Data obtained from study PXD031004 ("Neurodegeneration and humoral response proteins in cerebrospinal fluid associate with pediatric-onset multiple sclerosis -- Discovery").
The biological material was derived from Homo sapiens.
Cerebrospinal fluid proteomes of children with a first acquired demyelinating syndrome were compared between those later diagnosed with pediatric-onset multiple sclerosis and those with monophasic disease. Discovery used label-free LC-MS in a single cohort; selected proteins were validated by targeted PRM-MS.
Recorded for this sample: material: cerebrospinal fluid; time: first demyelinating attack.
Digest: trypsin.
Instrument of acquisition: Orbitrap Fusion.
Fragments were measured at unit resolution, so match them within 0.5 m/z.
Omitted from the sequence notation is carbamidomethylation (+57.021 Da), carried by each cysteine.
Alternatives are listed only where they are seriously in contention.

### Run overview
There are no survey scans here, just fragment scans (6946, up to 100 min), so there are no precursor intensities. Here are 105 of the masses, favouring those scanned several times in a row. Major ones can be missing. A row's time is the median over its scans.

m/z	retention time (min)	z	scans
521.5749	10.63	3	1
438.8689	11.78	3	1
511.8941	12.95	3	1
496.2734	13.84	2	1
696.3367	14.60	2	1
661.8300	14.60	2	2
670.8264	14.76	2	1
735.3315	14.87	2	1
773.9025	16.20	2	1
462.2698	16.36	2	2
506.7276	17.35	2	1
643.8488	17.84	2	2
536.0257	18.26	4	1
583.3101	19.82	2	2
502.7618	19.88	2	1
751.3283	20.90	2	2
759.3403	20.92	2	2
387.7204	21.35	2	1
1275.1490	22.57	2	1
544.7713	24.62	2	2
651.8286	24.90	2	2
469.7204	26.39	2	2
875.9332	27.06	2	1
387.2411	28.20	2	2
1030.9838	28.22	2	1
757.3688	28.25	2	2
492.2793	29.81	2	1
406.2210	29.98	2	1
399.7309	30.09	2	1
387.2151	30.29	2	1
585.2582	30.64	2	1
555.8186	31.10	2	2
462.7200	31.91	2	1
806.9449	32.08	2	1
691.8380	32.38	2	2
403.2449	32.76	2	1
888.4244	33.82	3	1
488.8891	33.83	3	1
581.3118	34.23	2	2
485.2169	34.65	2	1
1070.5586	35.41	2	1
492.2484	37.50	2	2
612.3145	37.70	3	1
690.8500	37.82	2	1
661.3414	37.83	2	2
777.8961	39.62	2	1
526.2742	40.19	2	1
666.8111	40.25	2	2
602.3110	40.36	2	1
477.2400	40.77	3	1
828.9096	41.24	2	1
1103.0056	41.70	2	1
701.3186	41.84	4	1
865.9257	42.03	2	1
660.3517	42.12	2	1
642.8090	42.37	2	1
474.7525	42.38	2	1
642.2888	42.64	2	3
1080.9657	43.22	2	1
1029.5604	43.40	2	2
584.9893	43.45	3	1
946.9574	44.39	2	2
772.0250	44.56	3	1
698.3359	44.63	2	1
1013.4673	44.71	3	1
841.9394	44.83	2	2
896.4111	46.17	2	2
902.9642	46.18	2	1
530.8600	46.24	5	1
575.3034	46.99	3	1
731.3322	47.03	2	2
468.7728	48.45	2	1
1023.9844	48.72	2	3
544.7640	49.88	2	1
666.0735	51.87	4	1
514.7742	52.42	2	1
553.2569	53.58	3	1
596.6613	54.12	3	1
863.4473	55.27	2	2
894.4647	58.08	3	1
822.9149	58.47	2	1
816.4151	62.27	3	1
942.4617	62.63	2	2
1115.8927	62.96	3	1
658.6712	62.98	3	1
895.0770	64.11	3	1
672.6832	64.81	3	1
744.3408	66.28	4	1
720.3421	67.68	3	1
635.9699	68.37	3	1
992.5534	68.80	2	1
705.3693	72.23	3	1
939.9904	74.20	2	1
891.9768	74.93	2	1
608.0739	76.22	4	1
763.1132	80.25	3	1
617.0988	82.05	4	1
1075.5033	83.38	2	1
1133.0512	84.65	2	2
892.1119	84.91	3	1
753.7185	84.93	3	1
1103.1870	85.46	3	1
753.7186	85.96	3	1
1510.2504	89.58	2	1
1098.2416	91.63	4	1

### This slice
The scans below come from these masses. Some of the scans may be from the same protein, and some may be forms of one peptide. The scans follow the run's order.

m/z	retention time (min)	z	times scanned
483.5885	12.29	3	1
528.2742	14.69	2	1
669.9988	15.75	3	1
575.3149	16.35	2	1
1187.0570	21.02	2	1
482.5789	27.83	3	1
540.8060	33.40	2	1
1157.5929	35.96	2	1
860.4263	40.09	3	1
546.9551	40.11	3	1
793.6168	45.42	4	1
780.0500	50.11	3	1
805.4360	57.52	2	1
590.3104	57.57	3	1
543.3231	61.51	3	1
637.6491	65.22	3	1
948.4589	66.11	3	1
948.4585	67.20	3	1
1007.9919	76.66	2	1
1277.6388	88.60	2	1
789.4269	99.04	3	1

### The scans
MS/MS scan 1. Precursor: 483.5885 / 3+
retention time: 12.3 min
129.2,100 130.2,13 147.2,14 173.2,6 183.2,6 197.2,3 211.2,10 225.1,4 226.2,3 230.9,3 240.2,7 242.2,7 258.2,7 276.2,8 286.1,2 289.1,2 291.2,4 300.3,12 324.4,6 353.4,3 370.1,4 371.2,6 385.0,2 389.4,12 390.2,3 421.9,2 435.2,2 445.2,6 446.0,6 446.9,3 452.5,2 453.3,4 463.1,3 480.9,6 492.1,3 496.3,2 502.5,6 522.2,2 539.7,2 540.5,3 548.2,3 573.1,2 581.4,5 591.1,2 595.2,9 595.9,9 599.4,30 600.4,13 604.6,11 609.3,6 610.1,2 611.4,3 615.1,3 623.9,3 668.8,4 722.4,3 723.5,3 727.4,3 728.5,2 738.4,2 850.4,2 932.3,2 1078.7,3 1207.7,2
Proposed peptide: KEIIDENFAELK
Match probability: 90%
Fragment assignments: 147.2 [y1], 389.4 [y3], 1078.7 [y9], 539.7 [y9²⁺], 258.2 [b2], 599.4 [b5], 300.3 [b5²⁺], 421.9 [b7²⁺], 595.2 [b10²⁺], 129.2 [y1-H2O], 242.2 [y2-H2O], 240.2 [b2-H2O], 581.4 [b5-H2O], 600.4 [b5 iso1]

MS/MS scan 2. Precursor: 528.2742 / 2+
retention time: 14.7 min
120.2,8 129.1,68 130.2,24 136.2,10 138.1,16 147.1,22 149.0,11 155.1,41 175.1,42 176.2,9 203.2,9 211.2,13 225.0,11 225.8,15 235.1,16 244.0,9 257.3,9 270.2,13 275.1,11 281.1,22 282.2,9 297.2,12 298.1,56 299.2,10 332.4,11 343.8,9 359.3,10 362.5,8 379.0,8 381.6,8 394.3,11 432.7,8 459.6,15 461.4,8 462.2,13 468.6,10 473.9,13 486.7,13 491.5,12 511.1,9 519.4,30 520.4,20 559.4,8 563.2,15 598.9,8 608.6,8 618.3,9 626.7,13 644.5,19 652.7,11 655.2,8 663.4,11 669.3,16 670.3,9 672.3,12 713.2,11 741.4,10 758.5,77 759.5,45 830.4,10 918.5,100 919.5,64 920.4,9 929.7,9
Proposed peptide: HCNSGLLVR
Match probability: 99%
Fragment assignments: 175.1 [y1], 644.5 [y6], 758.5 [y7], 918.5 [y8], 298.1 [b2], 669.3 [b6], 741.4 [y7-NH3], 394.3 [b3-H2O], 270.2 [a2], 519.4 [precursor-H2O²⁺], 670.3 [b6 iso1], 759.5 [y7 iso1], 919.5 [y8 iso1]

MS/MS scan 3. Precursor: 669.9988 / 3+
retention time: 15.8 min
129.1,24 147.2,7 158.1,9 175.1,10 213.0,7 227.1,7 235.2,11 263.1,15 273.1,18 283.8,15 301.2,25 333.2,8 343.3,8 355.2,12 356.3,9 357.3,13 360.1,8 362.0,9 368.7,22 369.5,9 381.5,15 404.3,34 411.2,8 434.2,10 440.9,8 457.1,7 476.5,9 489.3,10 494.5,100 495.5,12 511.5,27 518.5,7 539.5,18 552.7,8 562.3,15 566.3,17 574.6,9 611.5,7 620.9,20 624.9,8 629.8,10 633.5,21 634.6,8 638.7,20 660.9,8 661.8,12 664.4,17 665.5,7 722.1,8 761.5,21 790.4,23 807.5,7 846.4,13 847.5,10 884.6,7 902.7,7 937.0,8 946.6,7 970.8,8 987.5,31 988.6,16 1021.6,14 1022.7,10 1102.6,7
Proposed peptide: HYQHVAAVDPEKAQQMR
Match probability: 99%
Fragment assignments: 175.1 [y1], 434.2 [y3], 562.3 [y4], 633.5 [y5], 761.5 [y6], 381.5 [y6²⁺], 987.5 [y8], 494.5 [y8²⁺], 1102.6 [y9], 722.1 [y13²⁺], 301.2 [b2], 566.3 [b4], 283.8 [b4²⁺], 333.2 [b5²⁺], 368.7 [b6²⁺], 807.5 [b7], 404.3 [b7²⁺], 1021.6 [b9], 511.5 [b9²⁺], 158.1 [y1-NH3], 411.2 [b3-H2O], 273.1 [a2], 790.4 [y14²⁺ or b7-NH3], 634.6 [y5 iso1], 988.6 [y8 iso1], 1022.7 [b9 iso1]

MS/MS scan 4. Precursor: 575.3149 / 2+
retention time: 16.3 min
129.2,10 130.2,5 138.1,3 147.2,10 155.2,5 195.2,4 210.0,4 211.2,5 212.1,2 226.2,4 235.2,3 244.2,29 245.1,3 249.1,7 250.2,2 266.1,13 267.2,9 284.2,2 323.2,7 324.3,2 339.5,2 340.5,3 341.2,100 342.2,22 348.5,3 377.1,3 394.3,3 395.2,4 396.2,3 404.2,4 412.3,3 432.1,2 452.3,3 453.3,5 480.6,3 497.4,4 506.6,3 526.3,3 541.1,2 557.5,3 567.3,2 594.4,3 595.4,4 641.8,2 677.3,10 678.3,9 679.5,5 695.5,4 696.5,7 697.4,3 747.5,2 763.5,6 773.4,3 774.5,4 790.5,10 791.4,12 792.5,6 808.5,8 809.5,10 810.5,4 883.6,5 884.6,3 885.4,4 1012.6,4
Proposed peptide: HQ[Deamidated]QTVTIPPK
Match probability: 60%
Runners-up: HQQ[Deamidated]TVTIPPK, probability 30%
Positional isomers that this scan does not fully resolve.
Fragment assignments, assuming the first: 147.2 [y1], 244.2 [y2], 341.2 [y3], 883.6 [y8], 1012.6 [y9], 267.2 [b2], 395.2 [b3], 595.4 [b5], 696.5 [b6], 809.5 [b7], 129.2 [y1-H2O], 226.2 [y2-H2O], 323.2 [y3-H2O], 249.1 [b2-H2O], 791.4 [b7-H2O], 697.4 [b6 iso1], 810.5 [b7 iso1], 884.6 [y8 iso1]

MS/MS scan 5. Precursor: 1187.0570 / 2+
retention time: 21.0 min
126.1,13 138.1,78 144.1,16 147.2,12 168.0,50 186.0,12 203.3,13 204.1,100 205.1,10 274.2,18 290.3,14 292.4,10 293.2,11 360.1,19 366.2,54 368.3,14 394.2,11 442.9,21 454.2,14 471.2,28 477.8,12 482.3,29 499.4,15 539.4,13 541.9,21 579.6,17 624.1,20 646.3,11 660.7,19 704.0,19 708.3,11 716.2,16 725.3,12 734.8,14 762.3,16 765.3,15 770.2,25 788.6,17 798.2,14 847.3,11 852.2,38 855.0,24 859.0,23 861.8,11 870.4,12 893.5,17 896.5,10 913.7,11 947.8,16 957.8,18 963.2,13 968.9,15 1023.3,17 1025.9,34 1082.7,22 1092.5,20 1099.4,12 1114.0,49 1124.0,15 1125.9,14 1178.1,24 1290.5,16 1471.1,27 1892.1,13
Proposed peptide: KSEHPESSLSSEEETAGVENVK
Match probability: 90%
Fragment assignments: 147.2 [y1], 360.1 [y3], 1892.1 [y18], 482.3 [b4], 579.6 [b5], 708.3 [b6], 1082.7 [b10], 893.5 [b17²⁺], 1114.0 [b21²⁺ or y21-H2O²⁺], 1178.1 [precursor-H2O²⁺]

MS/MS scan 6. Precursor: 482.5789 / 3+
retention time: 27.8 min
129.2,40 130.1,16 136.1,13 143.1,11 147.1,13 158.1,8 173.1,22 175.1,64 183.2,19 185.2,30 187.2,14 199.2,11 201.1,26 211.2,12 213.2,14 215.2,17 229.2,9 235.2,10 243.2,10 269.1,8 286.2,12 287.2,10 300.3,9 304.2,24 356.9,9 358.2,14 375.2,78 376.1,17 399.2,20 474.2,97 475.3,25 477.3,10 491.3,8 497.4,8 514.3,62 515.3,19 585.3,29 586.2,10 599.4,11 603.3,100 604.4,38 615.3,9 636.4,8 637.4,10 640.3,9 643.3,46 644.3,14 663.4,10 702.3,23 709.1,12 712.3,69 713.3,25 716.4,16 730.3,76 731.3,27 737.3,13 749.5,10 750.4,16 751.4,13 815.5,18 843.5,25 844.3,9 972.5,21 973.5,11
Proposed peptide: RELDESLQ[Deamidated]VAER
Match probability: 99%
Fragment assignments: 175.1 [y1], 304.2 [y2], 375.2 [y3], 474.2 [y4], 603.3 [y5], 716.4 [y6], 399.2 [b3], 514.3 [b4], 643.3 [b5], 730.3 [b6], 843.5 [b7], 972.5 [b8], 158.1 [y1-NH3], 585.3 [y5-H2O], 269.1 [b2-NH3], 497.4 [b4-NH3], 712.3 [b6-H2O], 129.2 [a1], 615.3 [a5], 286.2 [b2 or y2-H2O], 376.1 [y3 iso1], 475.3 [y4 iso1], 515.3 [b4 iso1], 586.2 [y5-H2O iso1], 604.4 [y5 iso1], 644.3 [b5 iso1], 713.3 [b6-H2O iso1], 731.3 [b6 iso1], 844.3 [b7 iso1], 973.5 [b8 iso1]

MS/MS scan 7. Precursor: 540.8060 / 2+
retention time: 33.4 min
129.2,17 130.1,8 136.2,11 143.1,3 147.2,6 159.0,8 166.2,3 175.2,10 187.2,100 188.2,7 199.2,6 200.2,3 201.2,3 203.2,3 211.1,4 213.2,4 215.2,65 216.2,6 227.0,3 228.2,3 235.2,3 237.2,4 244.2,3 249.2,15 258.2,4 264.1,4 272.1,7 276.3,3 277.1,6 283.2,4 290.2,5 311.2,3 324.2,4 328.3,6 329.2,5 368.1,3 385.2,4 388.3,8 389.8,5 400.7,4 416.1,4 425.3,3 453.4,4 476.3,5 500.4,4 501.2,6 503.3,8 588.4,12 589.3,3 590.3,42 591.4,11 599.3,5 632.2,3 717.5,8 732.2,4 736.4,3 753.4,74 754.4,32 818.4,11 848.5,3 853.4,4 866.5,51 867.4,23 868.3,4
Proposed peptide: VVEYTVSRK
Match probability: 95%
Fragment assignments: 147.2 [y1], 590.3 [y5], 753.4 [y6], 199.2 [b2], 328.3 [b3], 129.2 [y1-H2O], 736.4 [y6-NH3], 136.2 [immonium Y], 591.4 [y5 iso1], 754.4 [y6 iso1]

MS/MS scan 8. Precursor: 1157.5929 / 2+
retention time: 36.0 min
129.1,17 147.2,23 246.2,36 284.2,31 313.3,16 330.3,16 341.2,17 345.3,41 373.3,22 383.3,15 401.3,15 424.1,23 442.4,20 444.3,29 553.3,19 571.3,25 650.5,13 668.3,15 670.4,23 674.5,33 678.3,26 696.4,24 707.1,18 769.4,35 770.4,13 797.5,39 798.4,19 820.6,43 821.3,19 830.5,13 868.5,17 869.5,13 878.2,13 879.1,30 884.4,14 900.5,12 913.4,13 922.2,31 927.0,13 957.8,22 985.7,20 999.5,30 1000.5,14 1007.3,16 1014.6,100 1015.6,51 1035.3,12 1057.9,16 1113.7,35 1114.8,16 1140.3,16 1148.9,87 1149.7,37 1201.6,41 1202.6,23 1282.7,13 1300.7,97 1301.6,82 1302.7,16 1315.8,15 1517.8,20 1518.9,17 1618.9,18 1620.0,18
Proposed peptide: VTTVASHTSDSDVPSGVTEVVVK
Match probability: 99%
Fragment assignments: 147.2 [y1], 246.2 [y2], 345.3 [y3], 674.5 [y6], 830.5 [y8], 1014.6 [y10], 1113.7 [y11], 1315.8 [y13], 1517.8 [y15], 1618.9 [y16], 922.2 [y18²⁺], 1007.3 [y20²⁺], 401.3 [b4], 696.4 [b7], 797.5 [b8], 884.4 [b9], 999.5 [b10], 1201.6 [b12], 1300.7 [b13], 985.7 [b20²⁺], 129.1 [y1-H2O], 900.5 [y9-NH3], 707.1 [y14-H2O²⁺], 284.2 [b3-H2O], 383.3 [b4-H2O], 678.3 [b7-H2O], 1282.7 [b13-H2O], 373.3 [a4], 668.3 [a7], 444.3 [y4 or a5], 1148.9 [precursor-H2O²⁺], 798.4 [b8 iso1], 1000.5 [b10 iso1], 1015.6 [y10 iso1], 1114.8 [y11 iso1], 1202.6 [b12 iso1], 1301.6 [b13 iso1], 1518.9 [y15 iso1], 1620.0 [y16 iso1]

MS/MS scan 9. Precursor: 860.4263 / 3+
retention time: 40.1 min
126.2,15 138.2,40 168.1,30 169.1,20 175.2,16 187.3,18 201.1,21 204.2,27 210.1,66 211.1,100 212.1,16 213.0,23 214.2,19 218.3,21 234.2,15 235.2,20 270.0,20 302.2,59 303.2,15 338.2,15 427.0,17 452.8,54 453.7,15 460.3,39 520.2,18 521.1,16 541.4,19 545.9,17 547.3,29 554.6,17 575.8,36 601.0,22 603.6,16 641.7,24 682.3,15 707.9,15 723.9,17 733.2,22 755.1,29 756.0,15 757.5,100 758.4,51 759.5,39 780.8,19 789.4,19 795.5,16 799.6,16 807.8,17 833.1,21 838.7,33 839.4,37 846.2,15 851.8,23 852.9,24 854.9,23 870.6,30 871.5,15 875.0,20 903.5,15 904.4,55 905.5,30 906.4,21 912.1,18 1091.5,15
Proposed peptide: not identified

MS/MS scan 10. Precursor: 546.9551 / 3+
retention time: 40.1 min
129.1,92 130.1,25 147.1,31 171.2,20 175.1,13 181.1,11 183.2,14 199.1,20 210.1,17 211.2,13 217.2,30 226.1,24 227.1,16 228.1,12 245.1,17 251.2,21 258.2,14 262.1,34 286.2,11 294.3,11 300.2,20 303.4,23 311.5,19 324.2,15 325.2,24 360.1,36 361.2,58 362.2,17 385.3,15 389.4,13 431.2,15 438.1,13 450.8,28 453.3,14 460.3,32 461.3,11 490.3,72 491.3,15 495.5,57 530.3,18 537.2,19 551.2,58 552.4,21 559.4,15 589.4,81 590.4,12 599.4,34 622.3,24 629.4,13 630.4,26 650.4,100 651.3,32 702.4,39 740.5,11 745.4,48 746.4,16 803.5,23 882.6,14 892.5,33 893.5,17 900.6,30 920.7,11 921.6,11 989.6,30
Proposed peptide: IHGQ[Deamidated]NVPFDAVVVDK
Match probability: 50%
Runners-up: IHGQN[Deamidated]VPFDAVVVDK, probability 50%
Positional isomers that this scan does not fully resolve.
Fragment assignments, assuming the first: 147.1 [y1], 262.1 [y2], 361.2 [y3], 181.1 [y3²⁺], 460.3 [y4], 559.4 [y5], 630.4 [y6], 745.4 [y7], 892.5 [y8], 989.6 [y9], 495.5 [y9²⁺], 251.2 [b2], 551.2 [b5], 650.4 [b6], 129.1 [y1-H2O], 245.1 [y2-NH3], 622.3 [a6], 362.2 [y3 iso1], 461.3 [y4 iso1], 552.4 [b5 iso1], 651.3 [b6 iso1], 746.4 [y7 iso1], 893.5 [y8 iso1]

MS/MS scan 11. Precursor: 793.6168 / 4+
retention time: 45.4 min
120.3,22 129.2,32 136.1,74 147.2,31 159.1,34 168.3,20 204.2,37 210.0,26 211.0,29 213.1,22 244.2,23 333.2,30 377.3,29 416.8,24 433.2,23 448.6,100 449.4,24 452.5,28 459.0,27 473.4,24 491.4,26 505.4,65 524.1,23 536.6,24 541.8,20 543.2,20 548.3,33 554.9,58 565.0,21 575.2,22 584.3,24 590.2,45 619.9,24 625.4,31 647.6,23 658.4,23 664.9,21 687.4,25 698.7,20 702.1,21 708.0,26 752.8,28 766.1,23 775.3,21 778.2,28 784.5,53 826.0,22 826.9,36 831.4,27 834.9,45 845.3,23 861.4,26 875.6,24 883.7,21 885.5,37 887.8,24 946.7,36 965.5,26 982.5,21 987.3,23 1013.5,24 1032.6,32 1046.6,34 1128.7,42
Proposed peptide: HFDM[Oxidation]PHDIVASEDGTVYIGDAHTNTVWK
Match probability: 98%
Fragment assignments: 147.2 [y1], 333.2 [y2], 885.5 [y7], 536.6 [y9²⁺], 1128.7 [y10], 565.0 [y10²⁺], 831.4 [y15²⁺], 1032.6 [y19²⁺], 448.6 [b7²⁺], 505.4 [b8²⁺], 698.7 [b12²⁺], 784.5 [b14²⁺], 834.9 [b15²⁺], 129.2 [y1-H2O], 826.0 [b15-H2O²⁺], 875.6 [b16-H2O²⁺], 1013.5 [b18-H2O²⁺], 554.9 [b9²⁺ or y15³⁺], 590.2 [b16³⁺ or b10²⁺], 120.3 [immonium F], 136.1 [immonium Y], 159.1 [immonium W]

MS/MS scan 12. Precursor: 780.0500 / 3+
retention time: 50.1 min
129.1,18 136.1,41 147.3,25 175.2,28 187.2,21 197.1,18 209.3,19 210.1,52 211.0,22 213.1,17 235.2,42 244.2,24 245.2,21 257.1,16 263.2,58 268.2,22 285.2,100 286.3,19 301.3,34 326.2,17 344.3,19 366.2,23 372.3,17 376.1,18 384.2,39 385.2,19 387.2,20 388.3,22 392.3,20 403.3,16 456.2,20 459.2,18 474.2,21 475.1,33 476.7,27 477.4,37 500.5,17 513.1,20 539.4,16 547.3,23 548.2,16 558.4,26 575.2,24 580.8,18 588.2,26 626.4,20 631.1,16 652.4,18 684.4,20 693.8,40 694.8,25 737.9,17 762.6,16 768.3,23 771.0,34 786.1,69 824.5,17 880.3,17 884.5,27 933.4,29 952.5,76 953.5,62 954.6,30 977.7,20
Proposed peptide: FHVELAAPSPELYSLHCPDR
Match probability: 99%
Fragment assignments: 175.2 [y1], 387.2 [y3], 547.3 [y4], 684.4 [y5], 884.5 [y7], 693.8 [y11²⁺], 786.1 [y13²⁺], 285.2 [b2], 384.2 [b3], 626.4 [b5], 952.5 [b9], 762.6 [b14-H2O²⁺], 257.1 [a2 or b4²⁺], 136.1 [immonium Y]

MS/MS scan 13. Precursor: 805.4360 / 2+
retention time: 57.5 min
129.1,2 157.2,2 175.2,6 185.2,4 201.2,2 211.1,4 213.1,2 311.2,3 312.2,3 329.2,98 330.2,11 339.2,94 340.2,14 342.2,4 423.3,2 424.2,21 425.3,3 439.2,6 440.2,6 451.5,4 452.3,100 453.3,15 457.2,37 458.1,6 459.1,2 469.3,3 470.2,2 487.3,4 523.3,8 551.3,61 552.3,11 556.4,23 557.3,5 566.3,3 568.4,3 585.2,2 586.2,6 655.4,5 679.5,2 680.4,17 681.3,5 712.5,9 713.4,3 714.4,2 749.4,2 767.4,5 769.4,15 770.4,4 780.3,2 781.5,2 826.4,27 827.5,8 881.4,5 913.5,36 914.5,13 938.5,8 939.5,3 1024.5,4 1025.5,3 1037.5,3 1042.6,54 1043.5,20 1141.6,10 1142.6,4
Proposed peptide: QVQLVQ[Deamidated]SGGGVVQPGR
Match probability: 99%
Fragment assignments: 175.2 [y1], 329.2 [y3], 457.2 [y4], 556.4 [y5], 655.4 [y6], 712.5 [y7], 769.4 [y8], 826.4 [y9], 913.5 [y10], 1042.6 [y11], 1141.6 [y12], 469.3 [b4], 568.4 [b5], 157.2 [y1-H2O], 311.2 [y3-H2O], 312.2 [y3-NH3], 439.2 [y4-H2O], 440.2 [y4-NH3], 1024.5 [y11-H2O], 211.1 [b2-NH3], 339.2 [b3-NH3], 452.3 [b4-NH3], 551.3 [b5-NH3], 679.5 [b6-H2O], 680.4 [b6-NH3], 767.4 [b7-NH3], 881.4 [b9-NH3], 938.5 [b10-NH3], 1037.5 [b11-NH3], 453.3 [b4-NH3 iso1], 458.1 [y4 iso1], 552.3 [b5-NH3 iso1], 557.3 [y5 iso1], 681.3 [b6-NH3 iso1], 713.4 [y7 iso1], 770.4 [y8 iso1], 827.5 [y9 iso1], 914.5 [y10 iso1], 939.5 [b10-NH3 iso1], 1043.5 [y11 iso1], 1142.6 [y12 iso1]

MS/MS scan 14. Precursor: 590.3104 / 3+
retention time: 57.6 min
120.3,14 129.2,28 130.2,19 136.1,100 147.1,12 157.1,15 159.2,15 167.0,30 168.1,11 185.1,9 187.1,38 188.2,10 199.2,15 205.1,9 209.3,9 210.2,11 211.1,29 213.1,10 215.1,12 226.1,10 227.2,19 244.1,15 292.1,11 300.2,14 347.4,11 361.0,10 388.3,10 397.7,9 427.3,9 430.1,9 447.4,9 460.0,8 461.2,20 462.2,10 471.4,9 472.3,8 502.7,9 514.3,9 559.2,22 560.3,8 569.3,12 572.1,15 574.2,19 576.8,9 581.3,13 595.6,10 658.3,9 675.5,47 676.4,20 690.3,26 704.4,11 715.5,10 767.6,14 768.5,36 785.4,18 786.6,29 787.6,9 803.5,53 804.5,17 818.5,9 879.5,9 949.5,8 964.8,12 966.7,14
Proposed peptide: DKSEVMLYQTINSLK
Match probability: 99%
Fragment assignments: 147.1 [y1], 347.4 [y3], 461.2 [y4], 574.2 [y5], 675.5 [y6], 244.1 [b2], 559.2 [b5], 690.3 [b6], 226.1 [b2-H2O], 803.5 [y7 or b7], 966.7 [y8 or b8], 136.1 [immonium Y], 560.3 [b5 iso1], 676.4 [y6 iso1]

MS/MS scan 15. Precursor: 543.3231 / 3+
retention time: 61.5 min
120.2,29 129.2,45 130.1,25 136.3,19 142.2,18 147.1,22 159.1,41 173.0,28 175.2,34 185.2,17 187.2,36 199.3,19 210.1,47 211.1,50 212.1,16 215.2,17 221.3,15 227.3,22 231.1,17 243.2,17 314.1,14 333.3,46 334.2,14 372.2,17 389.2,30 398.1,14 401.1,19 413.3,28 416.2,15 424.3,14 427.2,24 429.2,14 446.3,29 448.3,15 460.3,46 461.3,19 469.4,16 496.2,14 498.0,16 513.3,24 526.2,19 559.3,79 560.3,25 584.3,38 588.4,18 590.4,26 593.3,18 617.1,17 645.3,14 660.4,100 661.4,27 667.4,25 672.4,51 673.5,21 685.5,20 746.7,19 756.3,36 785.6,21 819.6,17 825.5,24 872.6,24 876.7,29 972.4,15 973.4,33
Proposed peptide: IRQDATASLILLWK
Match probability: 99%
Fragment assignments: 147.1 [y1], 333.3 [y2], 446.3 [y3], 559.3 [y4], 672.4 [y5], 785.6 [y6], 872.6 [y7], 398.1 [b3], 513.3 [b4], 584.3 [b5], 756.3 [b7], 129.2 [y1-H2O], 429.2 [y3-NH3], 496.2 [b4-NH3], 667.4 [b6-H2O], 413.3 [b8-H2O²⁺], 159.1 [immonium W], 560.3 [y4 iso1], 673.5 [y5 iso1]

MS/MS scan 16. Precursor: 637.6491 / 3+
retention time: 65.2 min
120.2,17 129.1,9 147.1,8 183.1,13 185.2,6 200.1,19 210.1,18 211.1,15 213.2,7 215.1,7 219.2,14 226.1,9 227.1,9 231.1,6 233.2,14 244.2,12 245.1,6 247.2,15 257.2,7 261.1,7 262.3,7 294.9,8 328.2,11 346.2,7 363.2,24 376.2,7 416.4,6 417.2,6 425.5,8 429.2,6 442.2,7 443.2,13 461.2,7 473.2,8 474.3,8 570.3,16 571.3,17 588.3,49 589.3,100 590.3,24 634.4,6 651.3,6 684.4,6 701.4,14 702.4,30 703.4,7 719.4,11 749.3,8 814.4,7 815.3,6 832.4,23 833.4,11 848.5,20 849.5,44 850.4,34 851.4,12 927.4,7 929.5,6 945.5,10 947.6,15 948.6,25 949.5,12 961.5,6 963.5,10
Proposed peptide: AQGFTEDTIVFLPQ[Deamidated]TDK
Match probability: 45%
Runners-up: AQGFTEDTIVFLPQTDK with an M+1 precursor, probability 40%
The 1 Da shift has two readings: isotope or deamidation.
Fragment assignments, assuming the first: 147.1 [y1], 262.3 [y2], 363.2 [y3], 589.3 [y5], 702.4 [y6], 849.5 [y7], 948.6 [y8], 200.1 [b2], 257.2 [b3], 634.4 [b6], 749.3 [b7], 963.5 [b9], 244.2 [y2-H2O], 346.2 [y3-NH3], 474.3 [y4-H2O], 571.3 [y5-H2O], 684.4 [y6-H2O], 183.1 [b2-NH3], 945.5 [b9-H2O], 701.4 [b13-H2O²⁺], 376.2 [a4], 129.1 [y1-H2O or b3²⁺], 425.5 [y7²⁺ or b8²⁺], 832.4 [y7-NH3 or b8-H2O], 120.2 [immonium F], 590.3 [y5 iso1], 703.4 [y6 iso1], 949.5 [y8 iso1]

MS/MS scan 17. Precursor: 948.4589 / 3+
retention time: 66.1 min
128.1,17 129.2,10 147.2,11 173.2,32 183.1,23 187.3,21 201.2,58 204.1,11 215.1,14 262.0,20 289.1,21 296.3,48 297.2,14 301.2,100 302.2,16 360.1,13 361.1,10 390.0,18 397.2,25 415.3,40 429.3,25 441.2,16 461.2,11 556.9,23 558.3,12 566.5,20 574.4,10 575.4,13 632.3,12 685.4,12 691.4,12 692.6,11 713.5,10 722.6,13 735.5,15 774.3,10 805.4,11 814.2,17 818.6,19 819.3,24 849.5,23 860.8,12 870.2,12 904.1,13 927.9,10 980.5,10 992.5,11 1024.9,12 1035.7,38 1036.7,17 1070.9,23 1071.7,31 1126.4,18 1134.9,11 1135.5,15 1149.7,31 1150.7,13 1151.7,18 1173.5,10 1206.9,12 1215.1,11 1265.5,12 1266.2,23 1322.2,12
Proposed peptide: VTITCQASQDISNYLNWYQQ[Deamidated]KPGK
Match probability: 65%
Runners-up: VTITCQASQDISNYLNWYQ[Deamidated]QKPGK, probability 20%; VTITCQASQDISNYLN[Deamidated]WYQQKPGK, probability 5%
Positional isomers that this scan does not fully resolve.
Fragment assignments, assuming the first: 147.2 [y1], 204.1 [y2], 301.2 [y3], 429.3 [y4], 215.1 [y4²⁺], 558.3 [y5], 849.5 [y7], 1149.7 [y9], 713.5 [y11²⁺], 814.2 [y13²⁺], 927.9 [y15²⁺], 1215.1 [y20²⁺], 1265.5 [y21²⁺], 1322.2 [y22²⁺], 201.2 [b2], 415.3 [b4], 774.3 [b7], 183.1 [b2-H2O], 296.3 [b3-H2O], 397.2 [b4-H2O], 685.4 [b6-H2O], 173.2 [a2], 575.4 [b5 or y9²⁺], 1035.7 [y17²⁺ or y8], 1150.7 [y9 iso1]

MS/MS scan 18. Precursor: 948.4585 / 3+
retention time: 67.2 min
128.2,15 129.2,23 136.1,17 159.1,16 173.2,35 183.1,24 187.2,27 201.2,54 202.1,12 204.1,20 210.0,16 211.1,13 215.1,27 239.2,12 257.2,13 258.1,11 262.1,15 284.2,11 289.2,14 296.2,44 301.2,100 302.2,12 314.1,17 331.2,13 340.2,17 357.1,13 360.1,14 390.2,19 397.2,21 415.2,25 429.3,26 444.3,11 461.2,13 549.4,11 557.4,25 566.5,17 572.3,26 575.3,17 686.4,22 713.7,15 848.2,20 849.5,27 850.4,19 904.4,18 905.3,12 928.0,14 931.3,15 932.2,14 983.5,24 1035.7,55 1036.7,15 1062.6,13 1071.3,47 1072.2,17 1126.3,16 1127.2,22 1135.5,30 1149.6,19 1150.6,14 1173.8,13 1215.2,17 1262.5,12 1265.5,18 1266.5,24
Proposed peptide: VTITCQASQDISNYLNWYQ[Deamidated]QKPGK
Match probability: 65%
Runners-up: VTITCQASQDISNYLNWYQQ[Deamidated]KPGK, probability 30%
Positional isomers that this scan does not fully resolve.
Fragment assignments, assuming the first: 204.1 [y2], 301.2 [y3], 429.3 [y4], 557.4 [y5], 686.4 [y6], 849.5 [y7], 1149.6 [y9], 928.0 [y15²⁺], 1035.7 [y17²⁺], 1071.3 [y18²⁺], 1215.2 [y20²⁺], 1265.5 [y21²⁺], 201.2 [b2], 314.1 [b3], 415.2 [b4], 848.2 [b15²⁺], 284.2 [y3-NH3], 183.1 [b2-H2O], 296.2 [b3-H2O], 397.2 [b4-H2O], 173.2 [a2], 136.1 [immonium Y], 159.1 [immonium W], 850.4 [y7 iso1], 1150.6 [y9 iso1]

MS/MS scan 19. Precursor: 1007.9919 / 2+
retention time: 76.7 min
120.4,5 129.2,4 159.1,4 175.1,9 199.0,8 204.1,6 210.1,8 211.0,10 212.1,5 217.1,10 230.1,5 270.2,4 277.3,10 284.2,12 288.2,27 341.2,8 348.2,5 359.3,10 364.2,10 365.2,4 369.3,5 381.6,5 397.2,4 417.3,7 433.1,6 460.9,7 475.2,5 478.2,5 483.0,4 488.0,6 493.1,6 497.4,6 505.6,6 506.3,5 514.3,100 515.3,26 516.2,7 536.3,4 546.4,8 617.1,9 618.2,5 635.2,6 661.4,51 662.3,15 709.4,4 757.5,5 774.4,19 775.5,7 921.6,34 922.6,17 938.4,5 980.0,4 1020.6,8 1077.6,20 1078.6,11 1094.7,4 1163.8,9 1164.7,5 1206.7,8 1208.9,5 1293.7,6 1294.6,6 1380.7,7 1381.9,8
Proposed peptide: AASEFESSEGVFLFPELR
Match probability: 99%
Fragment assignments: 175.1 [y1], 288.2 [y2], 417.3 [y3], 514.3 [y4], 661.4 [y5], 774.4 [y6], 921.6 [y7], 1020.6 [y8], 1077.6 [y9], 1206.7 [y10], 1293.7 [y11], 1380.7 [y12], 230.1 [b3], 359.3 [b4], 506.3 [b5], 635.2 [b6], 938.4 [b9], 270.2 [y2-H2O], 497.4 [y4-NH3], 757.5 [y6-NH3], 341.2 [b4-H2O], 478.2 [a5], 515.3 [y4 iso1], 662.3 [y5 iso1], 775.5 [y6 iso1], 922.6 [y7 iso1], 1078.6 [y9 iso1], 1294.6 [y11 iso1]

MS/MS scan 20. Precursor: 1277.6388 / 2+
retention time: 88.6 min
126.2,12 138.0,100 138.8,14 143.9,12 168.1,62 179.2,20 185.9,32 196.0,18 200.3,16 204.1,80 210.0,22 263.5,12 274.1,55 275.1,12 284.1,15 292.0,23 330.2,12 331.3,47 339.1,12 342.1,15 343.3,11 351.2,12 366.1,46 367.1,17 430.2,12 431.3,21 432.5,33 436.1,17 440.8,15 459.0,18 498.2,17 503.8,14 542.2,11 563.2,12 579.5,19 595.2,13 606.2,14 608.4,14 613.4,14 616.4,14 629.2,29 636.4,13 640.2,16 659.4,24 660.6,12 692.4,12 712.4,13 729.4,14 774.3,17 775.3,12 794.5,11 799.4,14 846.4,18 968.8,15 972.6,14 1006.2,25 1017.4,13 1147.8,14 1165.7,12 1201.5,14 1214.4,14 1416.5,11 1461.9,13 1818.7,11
Proposed peptide: LFEFSLDDLPSEFQQVNITPSK
Match probability: 60%
Fragment assignments: 331.3 [y3], 432.5 [y4], 659.4 [y6], 794.5 [y14²⁺], 1147.8 [y20²⁺], 660.6 [y6 iso1]

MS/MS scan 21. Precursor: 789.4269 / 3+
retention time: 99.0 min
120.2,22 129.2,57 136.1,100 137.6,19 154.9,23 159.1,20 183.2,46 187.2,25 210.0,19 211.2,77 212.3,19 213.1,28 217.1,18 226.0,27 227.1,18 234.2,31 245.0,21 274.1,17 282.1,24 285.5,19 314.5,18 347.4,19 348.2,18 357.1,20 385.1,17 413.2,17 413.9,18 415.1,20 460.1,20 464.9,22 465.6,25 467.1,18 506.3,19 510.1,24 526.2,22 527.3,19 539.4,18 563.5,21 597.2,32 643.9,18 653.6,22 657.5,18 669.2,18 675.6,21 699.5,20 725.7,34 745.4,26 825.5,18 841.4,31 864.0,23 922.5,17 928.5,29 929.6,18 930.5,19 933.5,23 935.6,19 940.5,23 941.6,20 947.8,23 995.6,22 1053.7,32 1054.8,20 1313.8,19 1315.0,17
Proposed peptide: VPTADLEDVLPLAEDITNILSK
Match probability: 85%
Fragment assignments: 234.2 [y2], 347.4 [y3], 1313.8 [y12], 597.2 [b6], 841.4 [b8], 940.5 [b9], 1053.7 [b10], 129.2 [y1-H2O], 217.1 [y2-NH3], 922.5 [b9-H2O], 657.5 [y12²⁺ or y6-H2O], 1054.8 [b10 iso1]

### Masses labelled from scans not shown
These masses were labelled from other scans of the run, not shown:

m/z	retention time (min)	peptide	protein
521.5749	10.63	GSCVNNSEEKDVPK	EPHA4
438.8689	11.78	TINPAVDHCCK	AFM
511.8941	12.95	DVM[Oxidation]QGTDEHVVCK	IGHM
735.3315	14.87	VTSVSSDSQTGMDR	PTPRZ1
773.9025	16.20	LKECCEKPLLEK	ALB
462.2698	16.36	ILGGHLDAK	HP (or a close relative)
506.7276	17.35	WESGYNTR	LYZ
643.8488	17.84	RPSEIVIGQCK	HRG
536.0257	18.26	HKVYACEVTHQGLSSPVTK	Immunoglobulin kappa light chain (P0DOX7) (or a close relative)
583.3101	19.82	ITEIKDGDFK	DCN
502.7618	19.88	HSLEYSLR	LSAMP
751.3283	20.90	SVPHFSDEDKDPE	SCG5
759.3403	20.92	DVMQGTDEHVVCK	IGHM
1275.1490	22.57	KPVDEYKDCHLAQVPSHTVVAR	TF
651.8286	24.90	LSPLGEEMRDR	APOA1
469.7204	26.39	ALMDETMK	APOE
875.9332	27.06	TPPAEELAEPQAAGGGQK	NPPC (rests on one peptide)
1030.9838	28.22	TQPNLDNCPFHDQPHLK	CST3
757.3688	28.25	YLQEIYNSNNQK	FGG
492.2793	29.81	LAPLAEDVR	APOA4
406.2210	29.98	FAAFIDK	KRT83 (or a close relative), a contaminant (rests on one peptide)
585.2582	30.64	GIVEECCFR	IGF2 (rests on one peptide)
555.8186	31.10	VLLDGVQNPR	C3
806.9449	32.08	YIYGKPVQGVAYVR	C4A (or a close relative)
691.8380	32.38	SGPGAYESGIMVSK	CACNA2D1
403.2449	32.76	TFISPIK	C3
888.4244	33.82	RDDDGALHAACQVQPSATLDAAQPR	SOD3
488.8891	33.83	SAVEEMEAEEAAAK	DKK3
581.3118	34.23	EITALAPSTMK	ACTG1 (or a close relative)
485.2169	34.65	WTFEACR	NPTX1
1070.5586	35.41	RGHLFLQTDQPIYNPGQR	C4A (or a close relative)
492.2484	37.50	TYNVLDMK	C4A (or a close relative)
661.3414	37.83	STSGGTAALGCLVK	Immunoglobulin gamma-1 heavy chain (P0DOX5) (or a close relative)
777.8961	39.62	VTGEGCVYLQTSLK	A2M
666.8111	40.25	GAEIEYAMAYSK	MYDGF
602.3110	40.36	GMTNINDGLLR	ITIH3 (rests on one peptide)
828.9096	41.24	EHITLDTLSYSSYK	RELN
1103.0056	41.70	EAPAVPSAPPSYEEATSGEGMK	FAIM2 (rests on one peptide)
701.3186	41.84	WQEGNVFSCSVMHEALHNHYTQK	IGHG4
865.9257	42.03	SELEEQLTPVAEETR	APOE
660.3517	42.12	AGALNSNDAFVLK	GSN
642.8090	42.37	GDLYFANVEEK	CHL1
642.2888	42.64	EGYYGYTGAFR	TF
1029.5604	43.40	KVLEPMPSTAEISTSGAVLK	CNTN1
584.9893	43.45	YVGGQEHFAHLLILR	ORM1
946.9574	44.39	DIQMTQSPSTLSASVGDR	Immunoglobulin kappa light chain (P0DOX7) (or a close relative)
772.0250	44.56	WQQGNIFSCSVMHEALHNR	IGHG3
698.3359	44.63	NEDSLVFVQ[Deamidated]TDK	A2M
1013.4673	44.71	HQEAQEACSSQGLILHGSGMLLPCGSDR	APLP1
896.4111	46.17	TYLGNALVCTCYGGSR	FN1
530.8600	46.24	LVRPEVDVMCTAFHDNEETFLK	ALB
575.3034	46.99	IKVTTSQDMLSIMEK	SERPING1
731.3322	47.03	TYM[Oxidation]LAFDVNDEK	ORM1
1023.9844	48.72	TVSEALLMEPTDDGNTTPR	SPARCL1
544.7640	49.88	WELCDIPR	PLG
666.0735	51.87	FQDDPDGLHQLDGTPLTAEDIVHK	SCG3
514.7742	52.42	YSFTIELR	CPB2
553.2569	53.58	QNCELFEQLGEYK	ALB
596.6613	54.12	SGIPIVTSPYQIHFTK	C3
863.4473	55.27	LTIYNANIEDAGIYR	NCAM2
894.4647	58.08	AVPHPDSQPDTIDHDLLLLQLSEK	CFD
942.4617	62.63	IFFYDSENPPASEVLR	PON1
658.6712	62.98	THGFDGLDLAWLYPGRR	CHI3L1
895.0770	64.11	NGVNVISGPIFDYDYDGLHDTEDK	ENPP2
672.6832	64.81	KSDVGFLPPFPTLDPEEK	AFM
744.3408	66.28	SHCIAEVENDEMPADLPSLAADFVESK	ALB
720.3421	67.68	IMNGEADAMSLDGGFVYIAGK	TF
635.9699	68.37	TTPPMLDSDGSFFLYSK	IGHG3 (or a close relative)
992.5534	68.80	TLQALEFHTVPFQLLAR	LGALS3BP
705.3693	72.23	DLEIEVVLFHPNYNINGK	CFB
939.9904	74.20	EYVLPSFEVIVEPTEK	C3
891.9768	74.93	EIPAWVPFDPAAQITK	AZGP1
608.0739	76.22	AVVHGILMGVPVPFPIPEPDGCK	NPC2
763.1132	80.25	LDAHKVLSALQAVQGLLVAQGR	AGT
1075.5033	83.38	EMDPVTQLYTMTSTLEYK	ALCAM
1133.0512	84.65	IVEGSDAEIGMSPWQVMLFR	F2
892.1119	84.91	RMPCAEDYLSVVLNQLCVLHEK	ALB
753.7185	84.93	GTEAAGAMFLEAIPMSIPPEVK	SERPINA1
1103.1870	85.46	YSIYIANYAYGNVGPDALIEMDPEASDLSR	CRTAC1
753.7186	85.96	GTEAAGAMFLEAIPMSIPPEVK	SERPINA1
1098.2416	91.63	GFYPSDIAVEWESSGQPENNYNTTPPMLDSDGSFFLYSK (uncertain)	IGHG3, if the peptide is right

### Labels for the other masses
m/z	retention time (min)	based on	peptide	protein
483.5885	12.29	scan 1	KEIIDENFAELK	L1TD1
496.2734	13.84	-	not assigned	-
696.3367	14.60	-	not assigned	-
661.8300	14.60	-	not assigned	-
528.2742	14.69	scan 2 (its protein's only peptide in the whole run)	HCNSGLLVR	CD27 (rests on one peptide)
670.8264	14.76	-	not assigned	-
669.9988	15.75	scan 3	HYQHVAAVDPEKAQQMR	APLP1
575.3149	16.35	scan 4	HQ[Deamidated]QTVTIPPK (site uncertain)	C3
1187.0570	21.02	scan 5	KSEHPESSLSSEEETAGVENVK	PTPRN2
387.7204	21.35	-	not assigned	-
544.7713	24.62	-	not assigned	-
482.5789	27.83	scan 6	RELDESLQ[Deamidated]VAER	CLU
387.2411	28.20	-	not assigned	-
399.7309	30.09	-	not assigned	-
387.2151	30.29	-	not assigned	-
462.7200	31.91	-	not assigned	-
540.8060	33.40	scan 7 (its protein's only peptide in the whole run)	VVEYTVSRK	HHIP (rests on one peptide)
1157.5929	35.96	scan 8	VTTVASHTSDSDVPSGVTEVVVK	CLU
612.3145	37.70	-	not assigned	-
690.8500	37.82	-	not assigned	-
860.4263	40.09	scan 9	not assigned	-
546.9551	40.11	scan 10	IHGQ[Deamidated]NVPFDAVVVDK (site uncertain)	CLSTN1
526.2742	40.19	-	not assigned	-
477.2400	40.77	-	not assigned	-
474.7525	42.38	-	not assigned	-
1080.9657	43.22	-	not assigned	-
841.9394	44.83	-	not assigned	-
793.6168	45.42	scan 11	HFDM[Oxidation]PHDIVASEDGTVYIGDAHTNTVWK	PAM
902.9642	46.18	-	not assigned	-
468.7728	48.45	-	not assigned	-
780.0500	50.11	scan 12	FHVELAAPSPELYSLHCPDR	MEGF8
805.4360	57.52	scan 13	QVQLVQ[Deamidated]SGGGVVQPGR	Immunoglobulin gamma-1 heavy chain (P0DOX5)
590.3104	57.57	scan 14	DKSEVMLYQTINSLK	CHI3L2
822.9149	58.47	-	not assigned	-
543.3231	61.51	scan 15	IRQDATASLILLWK	DNER
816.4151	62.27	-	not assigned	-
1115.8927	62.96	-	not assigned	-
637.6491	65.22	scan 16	AQGFTEDTIVFLPQ[Deamidated]TDK (only a guess)	PTGDS, if the peptide is right
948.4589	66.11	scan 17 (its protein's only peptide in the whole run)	VTITCQASQDISNYLNWYQQ[Deamidated]KPGK (site uncertain)	IGKV1-33 (rests on one peptide)
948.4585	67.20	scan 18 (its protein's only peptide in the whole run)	VTITCQASQDISNYLNWYQ[Deamidated]QKPGK (site uncertain)	IGKV1-33 (rests on one peptide)
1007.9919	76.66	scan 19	AASEFESSEGVFLFPELR	CLSTN1
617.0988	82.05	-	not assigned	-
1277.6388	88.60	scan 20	LFEFSLDDLPSEFQQVNITPSK (uncertain)	ADAM22, if the peptide is right
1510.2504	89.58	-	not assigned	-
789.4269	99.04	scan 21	VPTADLEDVLPLAEDITNILSK	GC

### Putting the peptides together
- Scans 6 and 8: 2 peptides of Clusterin (CLU, P10909). These scans cover residues 325-336 and 386-408 of its 449 residues.
- Scans 10 and 19: 2 peptides of Calsyntenin-1 (CLSTN1, O94985). These scans cover residues 89-103 and 666-683 of its 981 residues.